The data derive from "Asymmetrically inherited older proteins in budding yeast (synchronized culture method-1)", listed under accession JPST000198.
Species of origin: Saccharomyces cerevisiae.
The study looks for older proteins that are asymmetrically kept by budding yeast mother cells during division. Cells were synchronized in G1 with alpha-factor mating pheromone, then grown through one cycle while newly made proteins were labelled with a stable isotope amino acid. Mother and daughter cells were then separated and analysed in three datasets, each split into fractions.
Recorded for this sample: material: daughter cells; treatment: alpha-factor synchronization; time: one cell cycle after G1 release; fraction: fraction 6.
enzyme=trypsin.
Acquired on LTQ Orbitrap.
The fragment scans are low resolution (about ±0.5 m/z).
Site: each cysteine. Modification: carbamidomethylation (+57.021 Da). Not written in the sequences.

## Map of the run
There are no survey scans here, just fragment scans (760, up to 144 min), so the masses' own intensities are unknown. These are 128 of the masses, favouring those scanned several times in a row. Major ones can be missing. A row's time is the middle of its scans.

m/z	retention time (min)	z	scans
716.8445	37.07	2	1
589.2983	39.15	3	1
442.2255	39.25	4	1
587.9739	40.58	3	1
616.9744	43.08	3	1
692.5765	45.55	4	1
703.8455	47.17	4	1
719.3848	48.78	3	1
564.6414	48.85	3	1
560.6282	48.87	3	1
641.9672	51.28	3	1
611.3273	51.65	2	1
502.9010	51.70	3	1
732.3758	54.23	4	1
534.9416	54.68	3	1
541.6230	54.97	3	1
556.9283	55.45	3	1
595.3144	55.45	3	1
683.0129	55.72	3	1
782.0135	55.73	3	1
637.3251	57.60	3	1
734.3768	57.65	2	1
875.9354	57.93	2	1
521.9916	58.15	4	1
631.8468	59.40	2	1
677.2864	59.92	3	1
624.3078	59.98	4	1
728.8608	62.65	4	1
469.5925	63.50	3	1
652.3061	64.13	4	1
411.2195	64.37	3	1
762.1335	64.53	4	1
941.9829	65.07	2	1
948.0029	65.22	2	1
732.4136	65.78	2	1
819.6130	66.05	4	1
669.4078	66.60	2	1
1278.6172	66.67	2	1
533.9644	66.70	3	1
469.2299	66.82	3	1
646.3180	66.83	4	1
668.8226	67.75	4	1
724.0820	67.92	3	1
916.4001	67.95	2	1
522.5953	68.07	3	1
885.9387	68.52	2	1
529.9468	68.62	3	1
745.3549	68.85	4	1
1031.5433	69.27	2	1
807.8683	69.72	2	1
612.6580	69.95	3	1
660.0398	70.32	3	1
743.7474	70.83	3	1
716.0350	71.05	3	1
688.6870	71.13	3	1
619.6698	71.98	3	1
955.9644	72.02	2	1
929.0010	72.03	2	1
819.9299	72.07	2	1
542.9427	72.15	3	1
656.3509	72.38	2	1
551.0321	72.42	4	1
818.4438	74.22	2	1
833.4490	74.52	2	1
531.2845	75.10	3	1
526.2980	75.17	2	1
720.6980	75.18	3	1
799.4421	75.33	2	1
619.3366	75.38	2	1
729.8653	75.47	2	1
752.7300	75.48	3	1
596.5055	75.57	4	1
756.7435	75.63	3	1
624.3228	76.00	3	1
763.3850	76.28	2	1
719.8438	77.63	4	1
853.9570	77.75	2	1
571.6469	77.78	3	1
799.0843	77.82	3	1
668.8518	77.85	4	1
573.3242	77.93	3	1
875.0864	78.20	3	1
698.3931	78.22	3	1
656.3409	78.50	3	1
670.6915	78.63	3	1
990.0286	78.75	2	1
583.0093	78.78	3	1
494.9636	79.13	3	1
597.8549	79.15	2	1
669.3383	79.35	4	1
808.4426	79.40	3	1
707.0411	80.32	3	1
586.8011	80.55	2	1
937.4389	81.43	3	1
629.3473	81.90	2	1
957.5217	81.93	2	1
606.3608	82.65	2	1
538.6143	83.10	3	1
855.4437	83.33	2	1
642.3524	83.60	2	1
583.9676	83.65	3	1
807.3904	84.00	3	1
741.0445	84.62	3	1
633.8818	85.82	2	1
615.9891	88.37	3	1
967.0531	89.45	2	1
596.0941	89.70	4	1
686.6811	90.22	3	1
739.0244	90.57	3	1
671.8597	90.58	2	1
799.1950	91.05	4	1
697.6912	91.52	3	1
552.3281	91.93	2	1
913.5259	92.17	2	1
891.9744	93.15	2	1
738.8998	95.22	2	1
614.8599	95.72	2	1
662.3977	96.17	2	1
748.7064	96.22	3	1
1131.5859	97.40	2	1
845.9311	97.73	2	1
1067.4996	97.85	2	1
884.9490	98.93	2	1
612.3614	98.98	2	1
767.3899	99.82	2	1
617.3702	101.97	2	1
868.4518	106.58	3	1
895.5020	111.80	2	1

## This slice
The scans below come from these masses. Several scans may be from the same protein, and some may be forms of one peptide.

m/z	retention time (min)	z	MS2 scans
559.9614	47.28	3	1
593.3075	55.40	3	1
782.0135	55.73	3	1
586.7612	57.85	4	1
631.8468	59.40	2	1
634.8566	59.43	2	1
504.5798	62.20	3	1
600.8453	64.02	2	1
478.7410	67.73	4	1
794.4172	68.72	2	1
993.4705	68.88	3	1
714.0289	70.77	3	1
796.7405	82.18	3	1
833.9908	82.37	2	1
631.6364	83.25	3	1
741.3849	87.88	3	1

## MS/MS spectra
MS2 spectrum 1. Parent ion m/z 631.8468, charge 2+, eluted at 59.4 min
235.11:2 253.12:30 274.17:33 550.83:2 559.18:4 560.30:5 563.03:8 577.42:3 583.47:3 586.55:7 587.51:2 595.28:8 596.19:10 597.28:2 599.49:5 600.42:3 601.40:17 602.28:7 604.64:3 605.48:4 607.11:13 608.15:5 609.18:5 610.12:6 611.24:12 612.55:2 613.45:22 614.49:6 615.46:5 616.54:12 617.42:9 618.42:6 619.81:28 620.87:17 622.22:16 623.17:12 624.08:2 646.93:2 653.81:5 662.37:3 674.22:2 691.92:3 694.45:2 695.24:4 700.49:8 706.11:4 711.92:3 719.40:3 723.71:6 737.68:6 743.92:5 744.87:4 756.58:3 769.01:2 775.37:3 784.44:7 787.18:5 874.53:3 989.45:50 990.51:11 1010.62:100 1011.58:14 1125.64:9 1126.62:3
Annotation: 274.17 -> y2 +VR | 601.40 -> y5 +LVD | 700.49 -> y6 +V | 1010.62 -> y9 +PNV | 1125.64 -> y10 +D | 253.12 -> b2 +HD | 662.37 -> b6 | 775.37 -> b7 +L | 874.53 -> b8 +V | 989.45 -> b9 +D | 583.47 -> y5-H2O | 235.11 -> b2-H2O | 602.28 -> y5 13C | 990.51 -> b9 13C | 1011.58 -> y9 13C | 1126.62 -> y10 13C
Leading candidate: HDPNVVLVDVR
Estimated probability: 0.99

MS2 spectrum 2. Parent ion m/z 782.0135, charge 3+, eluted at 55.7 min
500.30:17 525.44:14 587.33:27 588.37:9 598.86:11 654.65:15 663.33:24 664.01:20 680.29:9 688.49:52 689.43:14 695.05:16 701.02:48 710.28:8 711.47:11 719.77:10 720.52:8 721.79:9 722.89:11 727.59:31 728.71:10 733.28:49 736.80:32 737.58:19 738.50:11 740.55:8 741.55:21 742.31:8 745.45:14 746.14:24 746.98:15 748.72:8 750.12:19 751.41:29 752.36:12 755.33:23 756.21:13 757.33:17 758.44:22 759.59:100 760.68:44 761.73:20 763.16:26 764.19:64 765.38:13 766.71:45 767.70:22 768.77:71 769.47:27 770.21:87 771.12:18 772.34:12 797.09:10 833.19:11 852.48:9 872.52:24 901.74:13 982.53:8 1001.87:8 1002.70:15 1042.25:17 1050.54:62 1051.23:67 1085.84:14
Annotation: 500.30 -> y4 | 587.33 -> y5 +S | 688.49 -> y6 +T | 759.59 -> y7 +A | 872.52 -> y8 +I | 833.19 -> y15++ | 901.74 -> y16++ +H | 1050.54 -> y19++ +PNS | 701.02 -> y19+++ | 733.28 -> y20+++ +P | 680.29 -> b6 | 852.48 -> b8 +GD | 598.86 -> b11++ +NDD | 736.80 -> b13++ +EF | 1085.84 -> b20++ | 663.33 -> b12++ or b6-NH3 | 588.37 -> y5 13C | 689.43 -> y6 13C | 760.68 -> y7 13C
Leading candidate: FPPNSHGDNDDEFIATSSTHR
Estimated probability: 0.99

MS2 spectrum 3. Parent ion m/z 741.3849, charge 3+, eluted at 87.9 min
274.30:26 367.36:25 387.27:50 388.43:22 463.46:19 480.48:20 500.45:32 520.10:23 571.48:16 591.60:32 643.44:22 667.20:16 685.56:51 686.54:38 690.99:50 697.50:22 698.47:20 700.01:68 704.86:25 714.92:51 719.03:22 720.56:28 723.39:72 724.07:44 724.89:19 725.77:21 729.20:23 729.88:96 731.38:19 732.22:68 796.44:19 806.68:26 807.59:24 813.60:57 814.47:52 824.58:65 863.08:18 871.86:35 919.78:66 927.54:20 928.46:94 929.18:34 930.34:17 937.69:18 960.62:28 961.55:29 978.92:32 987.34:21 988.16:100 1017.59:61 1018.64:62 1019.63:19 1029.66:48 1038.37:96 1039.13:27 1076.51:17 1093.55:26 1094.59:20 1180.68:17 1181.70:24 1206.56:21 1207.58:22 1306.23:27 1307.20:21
Annotation: 367.36 -> y3 +LTK[Label:13C(6)] | 480.48 -> y4 +I | 824.58 -> y7 +SQE | 937.69 -> y8 +I | 704.86 -> y12++ | 927.54 -> b8 | 643.44 -> b11++ +END | 700.01 -> b12++ +I | 871.86 -> b15++ +SQE | 928.46 -> b16++ +I | 463.46 -> y4-NH3 | 720.56 -> y6-NH3 | 697.50 -> b6-H2O | 863.08 -> b15-H2O++
Leading candidate: GHQYQTVIENDISQEILTK[Label:13C(6)]
Estimated probability: 0.90

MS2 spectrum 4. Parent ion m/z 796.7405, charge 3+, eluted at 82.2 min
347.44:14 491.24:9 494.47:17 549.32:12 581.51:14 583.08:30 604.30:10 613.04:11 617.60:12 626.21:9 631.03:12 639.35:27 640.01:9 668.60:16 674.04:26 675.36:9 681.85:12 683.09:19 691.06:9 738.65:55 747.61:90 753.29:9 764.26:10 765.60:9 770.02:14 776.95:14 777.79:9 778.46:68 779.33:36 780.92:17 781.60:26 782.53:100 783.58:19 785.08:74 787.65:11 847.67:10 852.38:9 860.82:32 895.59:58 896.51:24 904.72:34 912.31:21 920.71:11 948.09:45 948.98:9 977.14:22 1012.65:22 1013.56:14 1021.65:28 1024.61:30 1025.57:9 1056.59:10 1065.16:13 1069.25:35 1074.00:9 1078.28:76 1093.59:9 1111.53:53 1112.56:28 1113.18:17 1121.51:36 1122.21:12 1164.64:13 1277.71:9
Annotation: 347.44 -> y3 +LSK | 494.47 -> y4 +F | 581.51 -> y5 +S | 782.53 -> y7 +NS | 895.59 -> y8 +I | 1024.61 -> y9 +E | 1111.53 -> y10 +S | 613.04 -> y11++ +L | 770.02 -> y14++ +NAE | 1074.00 -> y19++ | 1164.64 -> b10 | 583.08 -> b10++ | 1277.71 -> b11 +L | 639.35 -> b11++ | 683.09 -> b12++ +S | 747.61 -> b13++ +E | 860.82 -> b15++ +IN | 904.72 -> b16++ +S | 948.09 -> b17++ +S | 1021.65 -> b18++ +F | 1078.28 -> b19++ +L | 1121.51 -> b20++ +S | 674.04 -> b12-H2O++ | 738.65 -> b13-H2O++ | 1012.65 -> b18-H2O++ | 1069.25 -> b19-H2O++ | 668.60 -> y6 or y12-H2O++ | 783.58 -> y7 13C | 896.51 -> y8 13C | 1025.57 -> y9 13C | 1112.56 -> y10 13C
Leading candidate: IQHLTEQNAELSEINSSFLSK
Estimated probability: 0.99

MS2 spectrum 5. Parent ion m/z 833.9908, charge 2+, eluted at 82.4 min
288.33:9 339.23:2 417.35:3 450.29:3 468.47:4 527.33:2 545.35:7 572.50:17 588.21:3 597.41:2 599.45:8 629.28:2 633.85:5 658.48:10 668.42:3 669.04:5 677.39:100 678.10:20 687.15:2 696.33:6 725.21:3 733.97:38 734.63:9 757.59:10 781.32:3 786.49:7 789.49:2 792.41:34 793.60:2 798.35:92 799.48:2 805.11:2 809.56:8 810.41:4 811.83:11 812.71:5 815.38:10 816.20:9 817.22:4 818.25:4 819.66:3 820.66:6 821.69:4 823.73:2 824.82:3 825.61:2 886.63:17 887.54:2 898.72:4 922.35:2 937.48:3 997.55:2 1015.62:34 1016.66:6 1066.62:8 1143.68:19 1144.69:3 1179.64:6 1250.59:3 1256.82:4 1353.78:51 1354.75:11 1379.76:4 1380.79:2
Annotation: 288.33 -> y2 +IR | 417.35 -> y3 +E | 545.35 -> y4 +Q | 658.48 -> y5 +L | 757.59 -> y6 +V | 886.63 -> y7 +E | 1015.62 -> y8 +E | 1143.68 -> y9 +K | 572.50 -> y9++ | 1256.82 -> y10 +I | 1353.78 -> y11 +P | 677.39 -> y11++ | 733.97 -> y12++ +I | 1379.76 -> b12 | 527.33 -> y4-H2O | 997.55 -> y8-H2O | 887.54 -> y7 13C | 1016.66 -> y8 13C | 1144.69 -> y9 13C | 1354.75 -> y11 13C | 1380.79 -> b12 13C
Leading candidate: TVIPIKEEVLQEIR
Estimated probability: 0.50
Lower-ranked matches: TVIPLKEEVLQEIR, probability 0.50

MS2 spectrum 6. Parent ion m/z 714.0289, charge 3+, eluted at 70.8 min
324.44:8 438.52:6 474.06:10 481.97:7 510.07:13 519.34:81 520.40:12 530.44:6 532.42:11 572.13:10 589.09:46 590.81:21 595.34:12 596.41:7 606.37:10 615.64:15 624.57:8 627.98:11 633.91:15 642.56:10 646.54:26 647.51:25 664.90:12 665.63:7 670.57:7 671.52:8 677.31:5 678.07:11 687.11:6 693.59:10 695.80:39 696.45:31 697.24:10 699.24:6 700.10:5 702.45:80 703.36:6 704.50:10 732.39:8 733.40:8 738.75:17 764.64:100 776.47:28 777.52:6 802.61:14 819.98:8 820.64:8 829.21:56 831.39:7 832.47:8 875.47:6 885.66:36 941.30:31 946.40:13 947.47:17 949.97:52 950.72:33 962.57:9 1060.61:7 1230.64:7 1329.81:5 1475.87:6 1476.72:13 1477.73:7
Annotation: 519.34 -> y4 | 324.44 -> y5++ +K | 776.47 -> y6 +E | 875.47 -> y7 +V | 438.52 -> y7++ | 962.57 -> y8 +S | 481.97 -> y8++ | 532.42 -> y9++ +T | 589.09 -> y10++ +I | 646.54 -> y11++ +D | 695.80 -> y12++ +V | 764.64 -> y13++ +H | 510.07 -> y13+++ | 829.21 -> y14++ +E | 885.66 -> y15++ +L | 590.81 -> y15+++ | 949.97 -> y16++ +E | 671.52 -> y17+++ +I | 687.11 -> y12-H2O++ | 819.98 -> y14-H2O++ | 595.34 -> b5-H2O | 732.39 -> b6-H2O | 733.40 -> b6-NH3 | 831.39 -> b7-H2O | 832.47 -> b7-NH3 | 946.40 -> b8-H2O | 947.47 -> b8-NH3 | 1060.61 -> b9-NH3 | 530.44 -> b9-H2O++ | 624.57 -> b11-H2O++ | 1475.87 -> b13-H2O | 738.75 -> b13-H2O++ | 802.61 -> b14-H2O++ | 520.40 -> y4 13C | 777.52 -> y6 13C
Leading candidate: QIELEHVDITSVEKPSCR
Estimated probability: 0.99

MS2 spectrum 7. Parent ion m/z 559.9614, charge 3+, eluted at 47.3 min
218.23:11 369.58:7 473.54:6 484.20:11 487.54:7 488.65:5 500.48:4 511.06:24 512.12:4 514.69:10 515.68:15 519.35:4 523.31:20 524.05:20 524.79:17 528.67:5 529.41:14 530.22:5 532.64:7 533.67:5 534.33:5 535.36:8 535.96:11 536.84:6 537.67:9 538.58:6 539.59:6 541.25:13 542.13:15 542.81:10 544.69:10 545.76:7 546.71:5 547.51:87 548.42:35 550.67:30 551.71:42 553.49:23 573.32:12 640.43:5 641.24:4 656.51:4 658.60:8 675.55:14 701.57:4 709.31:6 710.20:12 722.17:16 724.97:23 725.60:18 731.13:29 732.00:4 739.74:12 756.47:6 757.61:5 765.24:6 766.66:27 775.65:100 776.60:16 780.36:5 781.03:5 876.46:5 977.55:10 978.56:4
Annotation: 218.23 -> y2 +AK | 573.32 -> y5 +PEE | 701.57 -> y6 +K | 511.06 -> y9++ +FAT | 675.55 -> y12++ +AEE | 724.97 -> y13++ +V | 775.65 -> y14++ +T | 529.41 -> b5 | 876.46 -> b8 +EFA | 977.55 -> b9 +T | 553.49 -> b10++ +K | 731.13 -> b13++ +PEE | 722.17 -> b13-H2O++ | 766.66 -> b14++ or y14-H2O++ | 530.22 -> b5 13C | 978.56 -> b9 13C
Leading candidate: KTVAEEFATKPEEAK
Estimated probability: 0.99

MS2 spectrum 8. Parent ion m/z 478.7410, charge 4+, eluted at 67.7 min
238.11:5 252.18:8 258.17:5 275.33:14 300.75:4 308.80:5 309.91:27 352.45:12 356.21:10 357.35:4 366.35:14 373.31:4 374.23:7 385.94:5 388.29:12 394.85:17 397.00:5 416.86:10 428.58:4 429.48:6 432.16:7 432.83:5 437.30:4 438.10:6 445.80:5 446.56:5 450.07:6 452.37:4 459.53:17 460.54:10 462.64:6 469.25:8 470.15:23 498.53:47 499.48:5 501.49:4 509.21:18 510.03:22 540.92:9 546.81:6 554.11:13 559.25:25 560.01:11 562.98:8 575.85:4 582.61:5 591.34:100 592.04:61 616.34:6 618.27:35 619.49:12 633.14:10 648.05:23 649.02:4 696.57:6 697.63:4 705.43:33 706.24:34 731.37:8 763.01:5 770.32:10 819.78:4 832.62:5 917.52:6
Annotation: 275.33 -> y2 +KK | 388.29 -> y3 +L | 501.49 -> y4 +L | 616.34 -> y5 +D | 832.62 -> y7 +SE | 416.86 -> y7++ | 498.53 -> y8++ +Y | 562.98 -> y9++ +E | 591.34 -> y10++ +G | 648.05 -> y11++ +L | 705.43 -> y12++ +D | 374.23 -> b3 +HHV | 252.18 -> b4++ +E | 618.27 -> b5 +D | 309.91 -> b5++ | 731.37 -> b6 +L | 366.35 -> b6++ | 917.52 -> b8 +GE | 459.53 -> b8++ | 706.24 -> b12++ | 763.01 -> b13++ +L | 509.21 -> b13+++ | 356.21 -> b3-H2O | 394.85 -> b7++ or y10+++ | 770.32 -> b7-H2O or y13++
Leading candidate: HHVEDLGEYSEDLLKK
Estimated probability: 0.99

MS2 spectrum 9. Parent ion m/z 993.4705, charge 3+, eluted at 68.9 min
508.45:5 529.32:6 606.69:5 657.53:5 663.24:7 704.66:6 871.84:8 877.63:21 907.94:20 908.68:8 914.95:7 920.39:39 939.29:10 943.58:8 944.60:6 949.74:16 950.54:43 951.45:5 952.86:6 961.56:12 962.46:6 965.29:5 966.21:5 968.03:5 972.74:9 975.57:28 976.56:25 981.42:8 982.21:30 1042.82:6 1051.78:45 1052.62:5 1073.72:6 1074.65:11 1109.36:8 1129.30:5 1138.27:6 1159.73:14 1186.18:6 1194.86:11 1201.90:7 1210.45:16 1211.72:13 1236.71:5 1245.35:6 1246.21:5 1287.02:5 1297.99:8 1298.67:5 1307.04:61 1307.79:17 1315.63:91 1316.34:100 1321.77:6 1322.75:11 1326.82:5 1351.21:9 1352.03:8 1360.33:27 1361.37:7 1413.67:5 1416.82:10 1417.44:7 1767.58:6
Annotation: 704.66 -> y6 | 961.56 -> y8 +QE | 1074.65 -> y9 +I | 1211.72 -> y10 +H | 1326.82 -> y11 +D | 1413.67 -> y12 +S | 950.54 -> y17++ | 1051.78 -> y19++ +SN | 1109.36 -> y20++ +D | 1159.73 -> y21++ +T | 1210.45 -> y22++ +T | 1315.63 -> y24++ +PN | 920.39 -> y25+++ +K | 952.86 -> b18++ | 1073.72 -> b20++ +IQ | 1138.27 -> b21++ +E | 1194.86 -> b22++ +L | 1245.35 -> b23++ +T | 1360.33 -> b25++ +TE | 1416.82 -> b26++ +L | 943.58 -> y8-H2O | 1351.21 -> b25-H2O++ | 877.63 -> b8 or y24+++ | 1307.04 -> y24-H2O++ or y24-NH3++ | 944.60 -> y8-H2O 13C | 962.46 -> y8 13C
Leading candidate: YGKPNTTDSNTNSNASDHIQELTTELK
Estimated probability: 0.99

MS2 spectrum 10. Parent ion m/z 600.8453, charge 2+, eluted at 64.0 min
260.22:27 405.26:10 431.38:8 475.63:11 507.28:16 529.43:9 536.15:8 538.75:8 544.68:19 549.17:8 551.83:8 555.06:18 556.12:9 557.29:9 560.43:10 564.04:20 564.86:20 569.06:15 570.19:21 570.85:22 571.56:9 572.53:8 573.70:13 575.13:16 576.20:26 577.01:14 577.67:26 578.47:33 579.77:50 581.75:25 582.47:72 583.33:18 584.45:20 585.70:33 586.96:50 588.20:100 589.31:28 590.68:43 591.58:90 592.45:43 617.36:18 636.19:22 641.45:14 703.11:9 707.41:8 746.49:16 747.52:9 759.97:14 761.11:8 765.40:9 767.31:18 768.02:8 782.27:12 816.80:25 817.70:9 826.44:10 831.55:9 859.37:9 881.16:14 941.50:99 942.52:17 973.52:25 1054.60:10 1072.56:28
Annotation: 260.22 -> y2 +LK | 617.36 -> y5 +LED | 746.49 -> y6 +E | 859.37 -> y7 +I | 973.52 -> y8 +N | 1072.56 -> y9 +V | 584.45 -> b5 | 826.44 -> b7 +LE | 941.50 -> b8 +D | 1054.60 -> b9 +L | 591.58 -> precursor-H2O++ | 747.52 -> y6 13C | 942.52 -> b8 13C
Leading candidate: KVNIELEDLK
Estimated probability: 0.99

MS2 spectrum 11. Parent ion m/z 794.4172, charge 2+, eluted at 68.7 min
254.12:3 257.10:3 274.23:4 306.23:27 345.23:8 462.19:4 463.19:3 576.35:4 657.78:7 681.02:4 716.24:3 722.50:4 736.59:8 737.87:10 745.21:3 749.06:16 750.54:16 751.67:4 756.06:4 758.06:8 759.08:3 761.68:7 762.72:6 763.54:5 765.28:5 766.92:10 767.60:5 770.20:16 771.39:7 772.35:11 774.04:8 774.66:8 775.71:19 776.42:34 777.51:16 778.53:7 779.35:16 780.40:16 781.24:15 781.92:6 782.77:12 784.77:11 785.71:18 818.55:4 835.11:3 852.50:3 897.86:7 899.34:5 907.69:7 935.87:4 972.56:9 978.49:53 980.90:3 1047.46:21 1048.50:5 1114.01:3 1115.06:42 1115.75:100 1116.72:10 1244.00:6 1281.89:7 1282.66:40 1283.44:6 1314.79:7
Annotation: 770.20 -> y6 | 899.34 -> y7 +E | 1314.79 -> y11 | 737.87 -> y12++ +C | 274.23 -> b2 +IC | 345.23 -> b3 +A | 576.35 -> b5 +K[Label:13C(6)]P | 818.55 -> b7 +LE | 462.19 -> b4-NH3 | 785.71 -> precursor-H2O++ | 771.39 -> y6 13C
Leading candidate: ICAK[Label:13C(6)]PLETELDMR[Label:13C(6)]
Estimated probability: 0.70

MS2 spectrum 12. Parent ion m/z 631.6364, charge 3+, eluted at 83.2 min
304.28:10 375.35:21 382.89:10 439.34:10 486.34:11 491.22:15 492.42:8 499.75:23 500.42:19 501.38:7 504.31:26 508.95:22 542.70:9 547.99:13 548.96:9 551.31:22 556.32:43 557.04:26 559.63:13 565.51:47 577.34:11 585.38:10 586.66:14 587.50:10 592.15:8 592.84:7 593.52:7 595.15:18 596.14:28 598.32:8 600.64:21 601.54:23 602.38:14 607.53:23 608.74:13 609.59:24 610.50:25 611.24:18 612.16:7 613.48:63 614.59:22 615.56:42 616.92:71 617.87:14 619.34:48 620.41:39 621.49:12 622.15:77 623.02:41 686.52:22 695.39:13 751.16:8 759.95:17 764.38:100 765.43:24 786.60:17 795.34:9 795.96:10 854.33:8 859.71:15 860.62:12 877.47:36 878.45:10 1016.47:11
Annotation: 304.28 -> y2 +ER | 375.35 -> y3 +A | 504.31 -> y4 +E | 764.38 -> y6 +ME | 382.89 -> y6++ | 877.47 -> y7 +L | 598.32 -> b5 | 1016.47 -> b9 | 508.95 -> b9++ | 565.51 -> b10++ +L | 695.39 -> b12++ +ME | 759.95 -> b13++ +E | 795.34 -> b14++ +A | 556.32 -> b10-H2O++ | 622.15 -> b11-H2O++ | 765.43 -> y6 13C | 878.45 -> y7 13C
Leading candidate: FQHQGFGTLLMEEAER
Estimated probability: 0.90

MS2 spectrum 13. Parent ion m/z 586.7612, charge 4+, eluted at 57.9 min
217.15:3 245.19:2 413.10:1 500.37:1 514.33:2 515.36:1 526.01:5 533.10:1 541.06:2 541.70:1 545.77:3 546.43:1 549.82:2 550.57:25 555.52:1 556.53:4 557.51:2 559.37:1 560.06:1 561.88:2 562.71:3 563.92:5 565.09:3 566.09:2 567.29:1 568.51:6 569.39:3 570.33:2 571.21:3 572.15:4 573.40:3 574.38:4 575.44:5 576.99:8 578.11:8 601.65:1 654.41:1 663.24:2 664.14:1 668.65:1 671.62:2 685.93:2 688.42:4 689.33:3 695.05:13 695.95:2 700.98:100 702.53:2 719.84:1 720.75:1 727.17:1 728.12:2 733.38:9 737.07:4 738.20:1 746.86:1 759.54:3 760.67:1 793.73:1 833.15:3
Same neutral mass as scan 2, in a different charge state, but 2 min later. Shared peaks include that scan's b13++, y6, y7, y15++, y19+++ and y20+++.
Annotation: 688.42 -> y6 | 759.54 -> y7 +A | 833.15 -> y15++ | 700.98 -> y19+++ | 733.38 -> y20+++ +P | 737.07 -> b13++ | 217.15 -> a2 | 695.05 -> y19-H2O+++ or y19-NH3+++ | 760.67 -> y7 13C
Leading candidate: FPPNSHGDNDDEFIATSSTHR
Estimated probability: 0.99

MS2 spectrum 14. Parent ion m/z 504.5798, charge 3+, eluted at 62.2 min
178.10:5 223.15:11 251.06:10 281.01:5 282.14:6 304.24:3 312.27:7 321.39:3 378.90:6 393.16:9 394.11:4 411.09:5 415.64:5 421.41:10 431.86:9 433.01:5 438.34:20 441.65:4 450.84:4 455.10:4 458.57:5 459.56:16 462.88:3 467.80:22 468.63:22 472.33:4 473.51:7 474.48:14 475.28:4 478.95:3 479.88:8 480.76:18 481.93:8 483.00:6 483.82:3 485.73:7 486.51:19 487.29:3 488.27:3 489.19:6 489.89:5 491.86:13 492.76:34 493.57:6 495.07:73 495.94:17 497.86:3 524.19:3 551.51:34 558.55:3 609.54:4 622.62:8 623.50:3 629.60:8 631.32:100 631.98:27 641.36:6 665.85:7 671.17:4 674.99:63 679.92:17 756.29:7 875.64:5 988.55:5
Annotation: 438.34 -> y7++ | 988.55 -> y8 +I | 495.07 -> y8++ | 551.51 -> y9++ +I | 631.32 -> y10++ +C | 421.41 -> y10+++ | 674.99 -> y11++ +S | 251.06 -> b2 +YS | 411.09 -> b3 +C | 524.19 -> b4 +I | 497.86 -> b8++ | 393.16 -> b3-H2O | 223.15 -> a2
Leading candidate: YSCIILDEAHER[Label:13C(6)]
Estimated probability: 0.99

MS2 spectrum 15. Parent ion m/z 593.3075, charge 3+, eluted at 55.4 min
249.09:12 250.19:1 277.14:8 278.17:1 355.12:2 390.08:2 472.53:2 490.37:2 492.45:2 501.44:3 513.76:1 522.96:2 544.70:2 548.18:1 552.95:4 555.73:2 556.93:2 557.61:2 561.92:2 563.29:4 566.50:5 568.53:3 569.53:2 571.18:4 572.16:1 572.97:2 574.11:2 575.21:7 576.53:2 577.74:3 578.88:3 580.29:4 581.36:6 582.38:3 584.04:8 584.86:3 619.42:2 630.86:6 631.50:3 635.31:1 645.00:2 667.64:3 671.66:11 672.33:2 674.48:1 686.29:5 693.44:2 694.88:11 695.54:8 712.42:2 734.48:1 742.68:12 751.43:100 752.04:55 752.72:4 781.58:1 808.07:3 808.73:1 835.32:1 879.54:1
Annotation: 552.95 -> y10++ | 630.86 -> y11++ +R | 694.88 -> y12++ +Q | 751.43 -> y13++ +L | 808.07 -> y14++ +I | 277.14 -> b2 +YI | 580.29 -> b10++ | 249.09 -> a2 | 742.68 -> y13-H2O++ or y13-NH3++
Leading candidate: YILQRPTATDEESVR
Estimated probability: 0.99

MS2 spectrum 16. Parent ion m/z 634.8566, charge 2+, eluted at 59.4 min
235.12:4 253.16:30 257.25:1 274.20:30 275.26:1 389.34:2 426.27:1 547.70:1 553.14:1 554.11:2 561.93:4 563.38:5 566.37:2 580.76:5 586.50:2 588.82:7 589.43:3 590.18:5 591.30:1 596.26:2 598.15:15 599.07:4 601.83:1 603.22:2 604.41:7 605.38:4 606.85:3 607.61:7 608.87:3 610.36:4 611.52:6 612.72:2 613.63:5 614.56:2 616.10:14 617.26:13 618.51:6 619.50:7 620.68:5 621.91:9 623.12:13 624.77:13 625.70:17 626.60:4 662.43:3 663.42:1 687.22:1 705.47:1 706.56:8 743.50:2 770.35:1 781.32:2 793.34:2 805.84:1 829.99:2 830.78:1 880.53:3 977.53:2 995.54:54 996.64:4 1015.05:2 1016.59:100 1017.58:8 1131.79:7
Against scan 1, this peptide measures about 6.02 Da heavier. The peaks in common include scan 1's b2 and b6. Moved by the same mass: that scan's y5 to 607.61, y6 to 706.56, y9 to 1016.59, y10 to 1131.79.
Annotation: 607.61 -> y5 | 706.56 -> y6 +V | 1016.59 -> y9 +PNV | 1131.79 -> y10 +D | 253.16 -> b2 +HD | 563.38 -> b5 +PNV | 662.43 -> b6 +V | 589.43 -> y5-H2O | 235.12 -> b2-H2O | 625.70 -> precursor-H2O++ | 663.42 -> b6 13C | 1017.58 -> y9 13C
Leading candidate: HDPNVVLVDVR[Label:13C(6)]
Estimated probability: 0.95

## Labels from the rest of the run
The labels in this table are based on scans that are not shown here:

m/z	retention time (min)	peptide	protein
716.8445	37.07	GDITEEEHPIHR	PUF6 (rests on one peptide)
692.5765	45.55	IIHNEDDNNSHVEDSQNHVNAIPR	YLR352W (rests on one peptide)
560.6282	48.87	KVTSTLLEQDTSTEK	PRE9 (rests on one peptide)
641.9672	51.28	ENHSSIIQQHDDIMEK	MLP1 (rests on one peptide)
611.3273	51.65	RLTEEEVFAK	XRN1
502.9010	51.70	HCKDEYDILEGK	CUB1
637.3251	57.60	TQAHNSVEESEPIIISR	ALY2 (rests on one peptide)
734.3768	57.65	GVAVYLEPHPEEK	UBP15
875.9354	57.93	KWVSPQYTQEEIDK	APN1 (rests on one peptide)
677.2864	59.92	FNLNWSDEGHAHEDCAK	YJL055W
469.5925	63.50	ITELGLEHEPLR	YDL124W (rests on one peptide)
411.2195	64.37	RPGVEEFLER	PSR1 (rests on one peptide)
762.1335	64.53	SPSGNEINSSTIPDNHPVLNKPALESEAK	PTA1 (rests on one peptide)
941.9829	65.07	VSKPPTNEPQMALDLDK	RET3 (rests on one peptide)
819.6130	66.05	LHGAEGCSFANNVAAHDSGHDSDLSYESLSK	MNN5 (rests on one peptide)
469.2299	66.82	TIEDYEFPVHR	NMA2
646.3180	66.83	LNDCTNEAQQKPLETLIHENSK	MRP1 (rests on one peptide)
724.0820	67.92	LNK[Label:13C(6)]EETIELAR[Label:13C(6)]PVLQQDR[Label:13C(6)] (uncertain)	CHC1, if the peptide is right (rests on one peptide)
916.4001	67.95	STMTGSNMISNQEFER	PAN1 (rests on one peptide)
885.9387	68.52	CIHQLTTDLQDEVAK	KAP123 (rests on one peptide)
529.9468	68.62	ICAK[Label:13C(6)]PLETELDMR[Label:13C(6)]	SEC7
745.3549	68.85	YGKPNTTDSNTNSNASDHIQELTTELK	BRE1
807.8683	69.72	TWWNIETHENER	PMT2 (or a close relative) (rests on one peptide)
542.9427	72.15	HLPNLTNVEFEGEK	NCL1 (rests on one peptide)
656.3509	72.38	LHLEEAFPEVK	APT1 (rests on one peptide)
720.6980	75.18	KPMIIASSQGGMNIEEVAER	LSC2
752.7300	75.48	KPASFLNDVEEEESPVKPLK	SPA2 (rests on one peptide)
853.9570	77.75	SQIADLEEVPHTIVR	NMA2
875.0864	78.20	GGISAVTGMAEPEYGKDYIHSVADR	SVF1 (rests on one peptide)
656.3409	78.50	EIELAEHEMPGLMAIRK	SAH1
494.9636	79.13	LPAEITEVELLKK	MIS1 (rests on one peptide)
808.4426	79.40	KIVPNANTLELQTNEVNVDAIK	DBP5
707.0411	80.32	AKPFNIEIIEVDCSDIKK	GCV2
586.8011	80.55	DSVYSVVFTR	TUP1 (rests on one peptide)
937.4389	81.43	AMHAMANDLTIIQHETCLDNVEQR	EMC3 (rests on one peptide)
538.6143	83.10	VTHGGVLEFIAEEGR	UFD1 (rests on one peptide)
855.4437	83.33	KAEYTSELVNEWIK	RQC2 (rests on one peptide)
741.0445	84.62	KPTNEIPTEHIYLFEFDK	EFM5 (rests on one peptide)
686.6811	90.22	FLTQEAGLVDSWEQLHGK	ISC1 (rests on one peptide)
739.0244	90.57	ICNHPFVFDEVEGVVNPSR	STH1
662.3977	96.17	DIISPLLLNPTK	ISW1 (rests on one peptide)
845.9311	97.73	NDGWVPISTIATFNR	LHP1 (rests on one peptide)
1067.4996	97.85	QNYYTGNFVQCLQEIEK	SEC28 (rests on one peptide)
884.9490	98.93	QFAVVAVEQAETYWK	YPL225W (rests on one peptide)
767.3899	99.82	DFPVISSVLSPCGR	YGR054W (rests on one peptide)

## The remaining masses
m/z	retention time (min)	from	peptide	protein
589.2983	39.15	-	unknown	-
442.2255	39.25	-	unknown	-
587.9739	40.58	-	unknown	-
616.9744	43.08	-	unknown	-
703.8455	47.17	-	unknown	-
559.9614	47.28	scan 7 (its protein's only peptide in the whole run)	KTVAEEFATKPEEAK	LIA1 (rests on one peptide)
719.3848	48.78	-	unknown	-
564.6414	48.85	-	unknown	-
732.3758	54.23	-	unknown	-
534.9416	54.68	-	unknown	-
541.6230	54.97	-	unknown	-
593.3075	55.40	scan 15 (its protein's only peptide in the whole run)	YILQRPTATDEESVR	CSN12 (rests on one peptide)
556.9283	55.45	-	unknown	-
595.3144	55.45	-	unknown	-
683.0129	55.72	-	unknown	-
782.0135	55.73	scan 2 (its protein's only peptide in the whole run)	FPPNSHGDNDDEFIATSSTHR	SSD1 (rests on one peptide)
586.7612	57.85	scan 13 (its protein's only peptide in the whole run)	FPPNSHGDNDDEFIATSSTHR	SSD1 (rests on one peptide)
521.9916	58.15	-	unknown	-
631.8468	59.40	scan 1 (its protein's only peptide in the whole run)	HDPNVVLVDVR	RDL1 (rests on one peptide)
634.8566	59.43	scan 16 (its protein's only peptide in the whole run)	HDPNVVLVDVR[Label:13C(6)]	RDL1 (rests on one peptide)
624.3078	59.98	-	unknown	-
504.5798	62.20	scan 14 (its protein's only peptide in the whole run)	YSCIILDEAHER[Label:13C(6)]	PRP43 (rests on one peptide)
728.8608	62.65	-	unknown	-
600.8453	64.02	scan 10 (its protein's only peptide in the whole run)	KVNIELEDLK	APM1 (rests on one peptide)
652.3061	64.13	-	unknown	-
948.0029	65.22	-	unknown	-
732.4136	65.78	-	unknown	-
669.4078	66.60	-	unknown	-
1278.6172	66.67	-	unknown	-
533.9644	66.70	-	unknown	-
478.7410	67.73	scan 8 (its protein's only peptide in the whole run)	HHVEDLGEYSEDLLKK	MTD1 (rests on one peptide)
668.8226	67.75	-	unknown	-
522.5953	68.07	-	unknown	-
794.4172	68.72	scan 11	ICAK[Label:13C(6)]PLETELDMR[Label:13C(6)] (uncertain)	SEC7, if the peptide is right
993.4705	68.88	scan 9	YGKPNTTDSNTNSNASDHIQELTTELK	BRE1
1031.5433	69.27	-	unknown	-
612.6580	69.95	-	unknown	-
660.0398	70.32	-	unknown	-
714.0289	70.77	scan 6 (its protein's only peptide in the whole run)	QIELEHVDITSVEKPSCR	KEL3 (rests on one peptide)
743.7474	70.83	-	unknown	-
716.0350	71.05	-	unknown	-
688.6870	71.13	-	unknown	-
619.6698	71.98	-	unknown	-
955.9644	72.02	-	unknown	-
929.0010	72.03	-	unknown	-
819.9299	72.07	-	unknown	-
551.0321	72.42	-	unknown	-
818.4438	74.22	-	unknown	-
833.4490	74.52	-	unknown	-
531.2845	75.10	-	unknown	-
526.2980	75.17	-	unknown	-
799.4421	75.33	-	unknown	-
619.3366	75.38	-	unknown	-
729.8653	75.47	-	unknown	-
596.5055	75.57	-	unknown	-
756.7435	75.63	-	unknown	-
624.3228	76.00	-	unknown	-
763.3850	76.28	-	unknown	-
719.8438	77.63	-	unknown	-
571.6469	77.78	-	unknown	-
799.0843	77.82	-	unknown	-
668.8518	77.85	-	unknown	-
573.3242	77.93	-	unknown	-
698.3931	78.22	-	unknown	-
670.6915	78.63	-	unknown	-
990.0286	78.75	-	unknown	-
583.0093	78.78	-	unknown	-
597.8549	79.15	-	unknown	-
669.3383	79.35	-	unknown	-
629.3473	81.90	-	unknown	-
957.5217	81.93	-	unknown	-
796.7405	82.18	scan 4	IQHLTEQNAELSEINSSFLSK	BRE1
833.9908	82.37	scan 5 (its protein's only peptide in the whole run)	TVIPIKEEVLQEIR (I or L uncertain)	ASG7 (rests on one peptide)
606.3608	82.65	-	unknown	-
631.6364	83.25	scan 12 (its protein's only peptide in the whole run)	FQHQGFGTLLMEEAER	ELP3 (rests on one peptide)
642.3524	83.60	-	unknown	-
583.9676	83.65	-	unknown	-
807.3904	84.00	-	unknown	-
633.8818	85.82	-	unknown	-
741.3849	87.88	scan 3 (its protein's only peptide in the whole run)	GHQYQTVIENDISQEILTK[Label:13C(6)]	CDC1 (rests on one peptide)
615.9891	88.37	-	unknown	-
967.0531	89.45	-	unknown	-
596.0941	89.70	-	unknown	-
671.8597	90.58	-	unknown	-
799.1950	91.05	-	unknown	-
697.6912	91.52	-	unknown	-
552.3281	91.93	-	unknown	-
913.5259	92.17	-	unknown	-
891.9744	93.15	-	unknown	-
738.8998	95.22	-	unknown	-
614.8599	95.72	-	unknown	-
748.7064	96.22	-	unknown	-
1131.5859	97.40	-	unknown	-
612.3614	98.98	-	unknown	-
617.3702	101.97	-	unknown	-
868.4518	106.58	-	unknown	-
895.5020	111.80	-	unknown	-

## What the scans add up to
- Scans 4 and 9: 2 peptides of E3 ubiquitin-protein ligase BRE1 (BRE1, Q07457). These scans cover residues 118-144 and 324-344 of its 700 residues.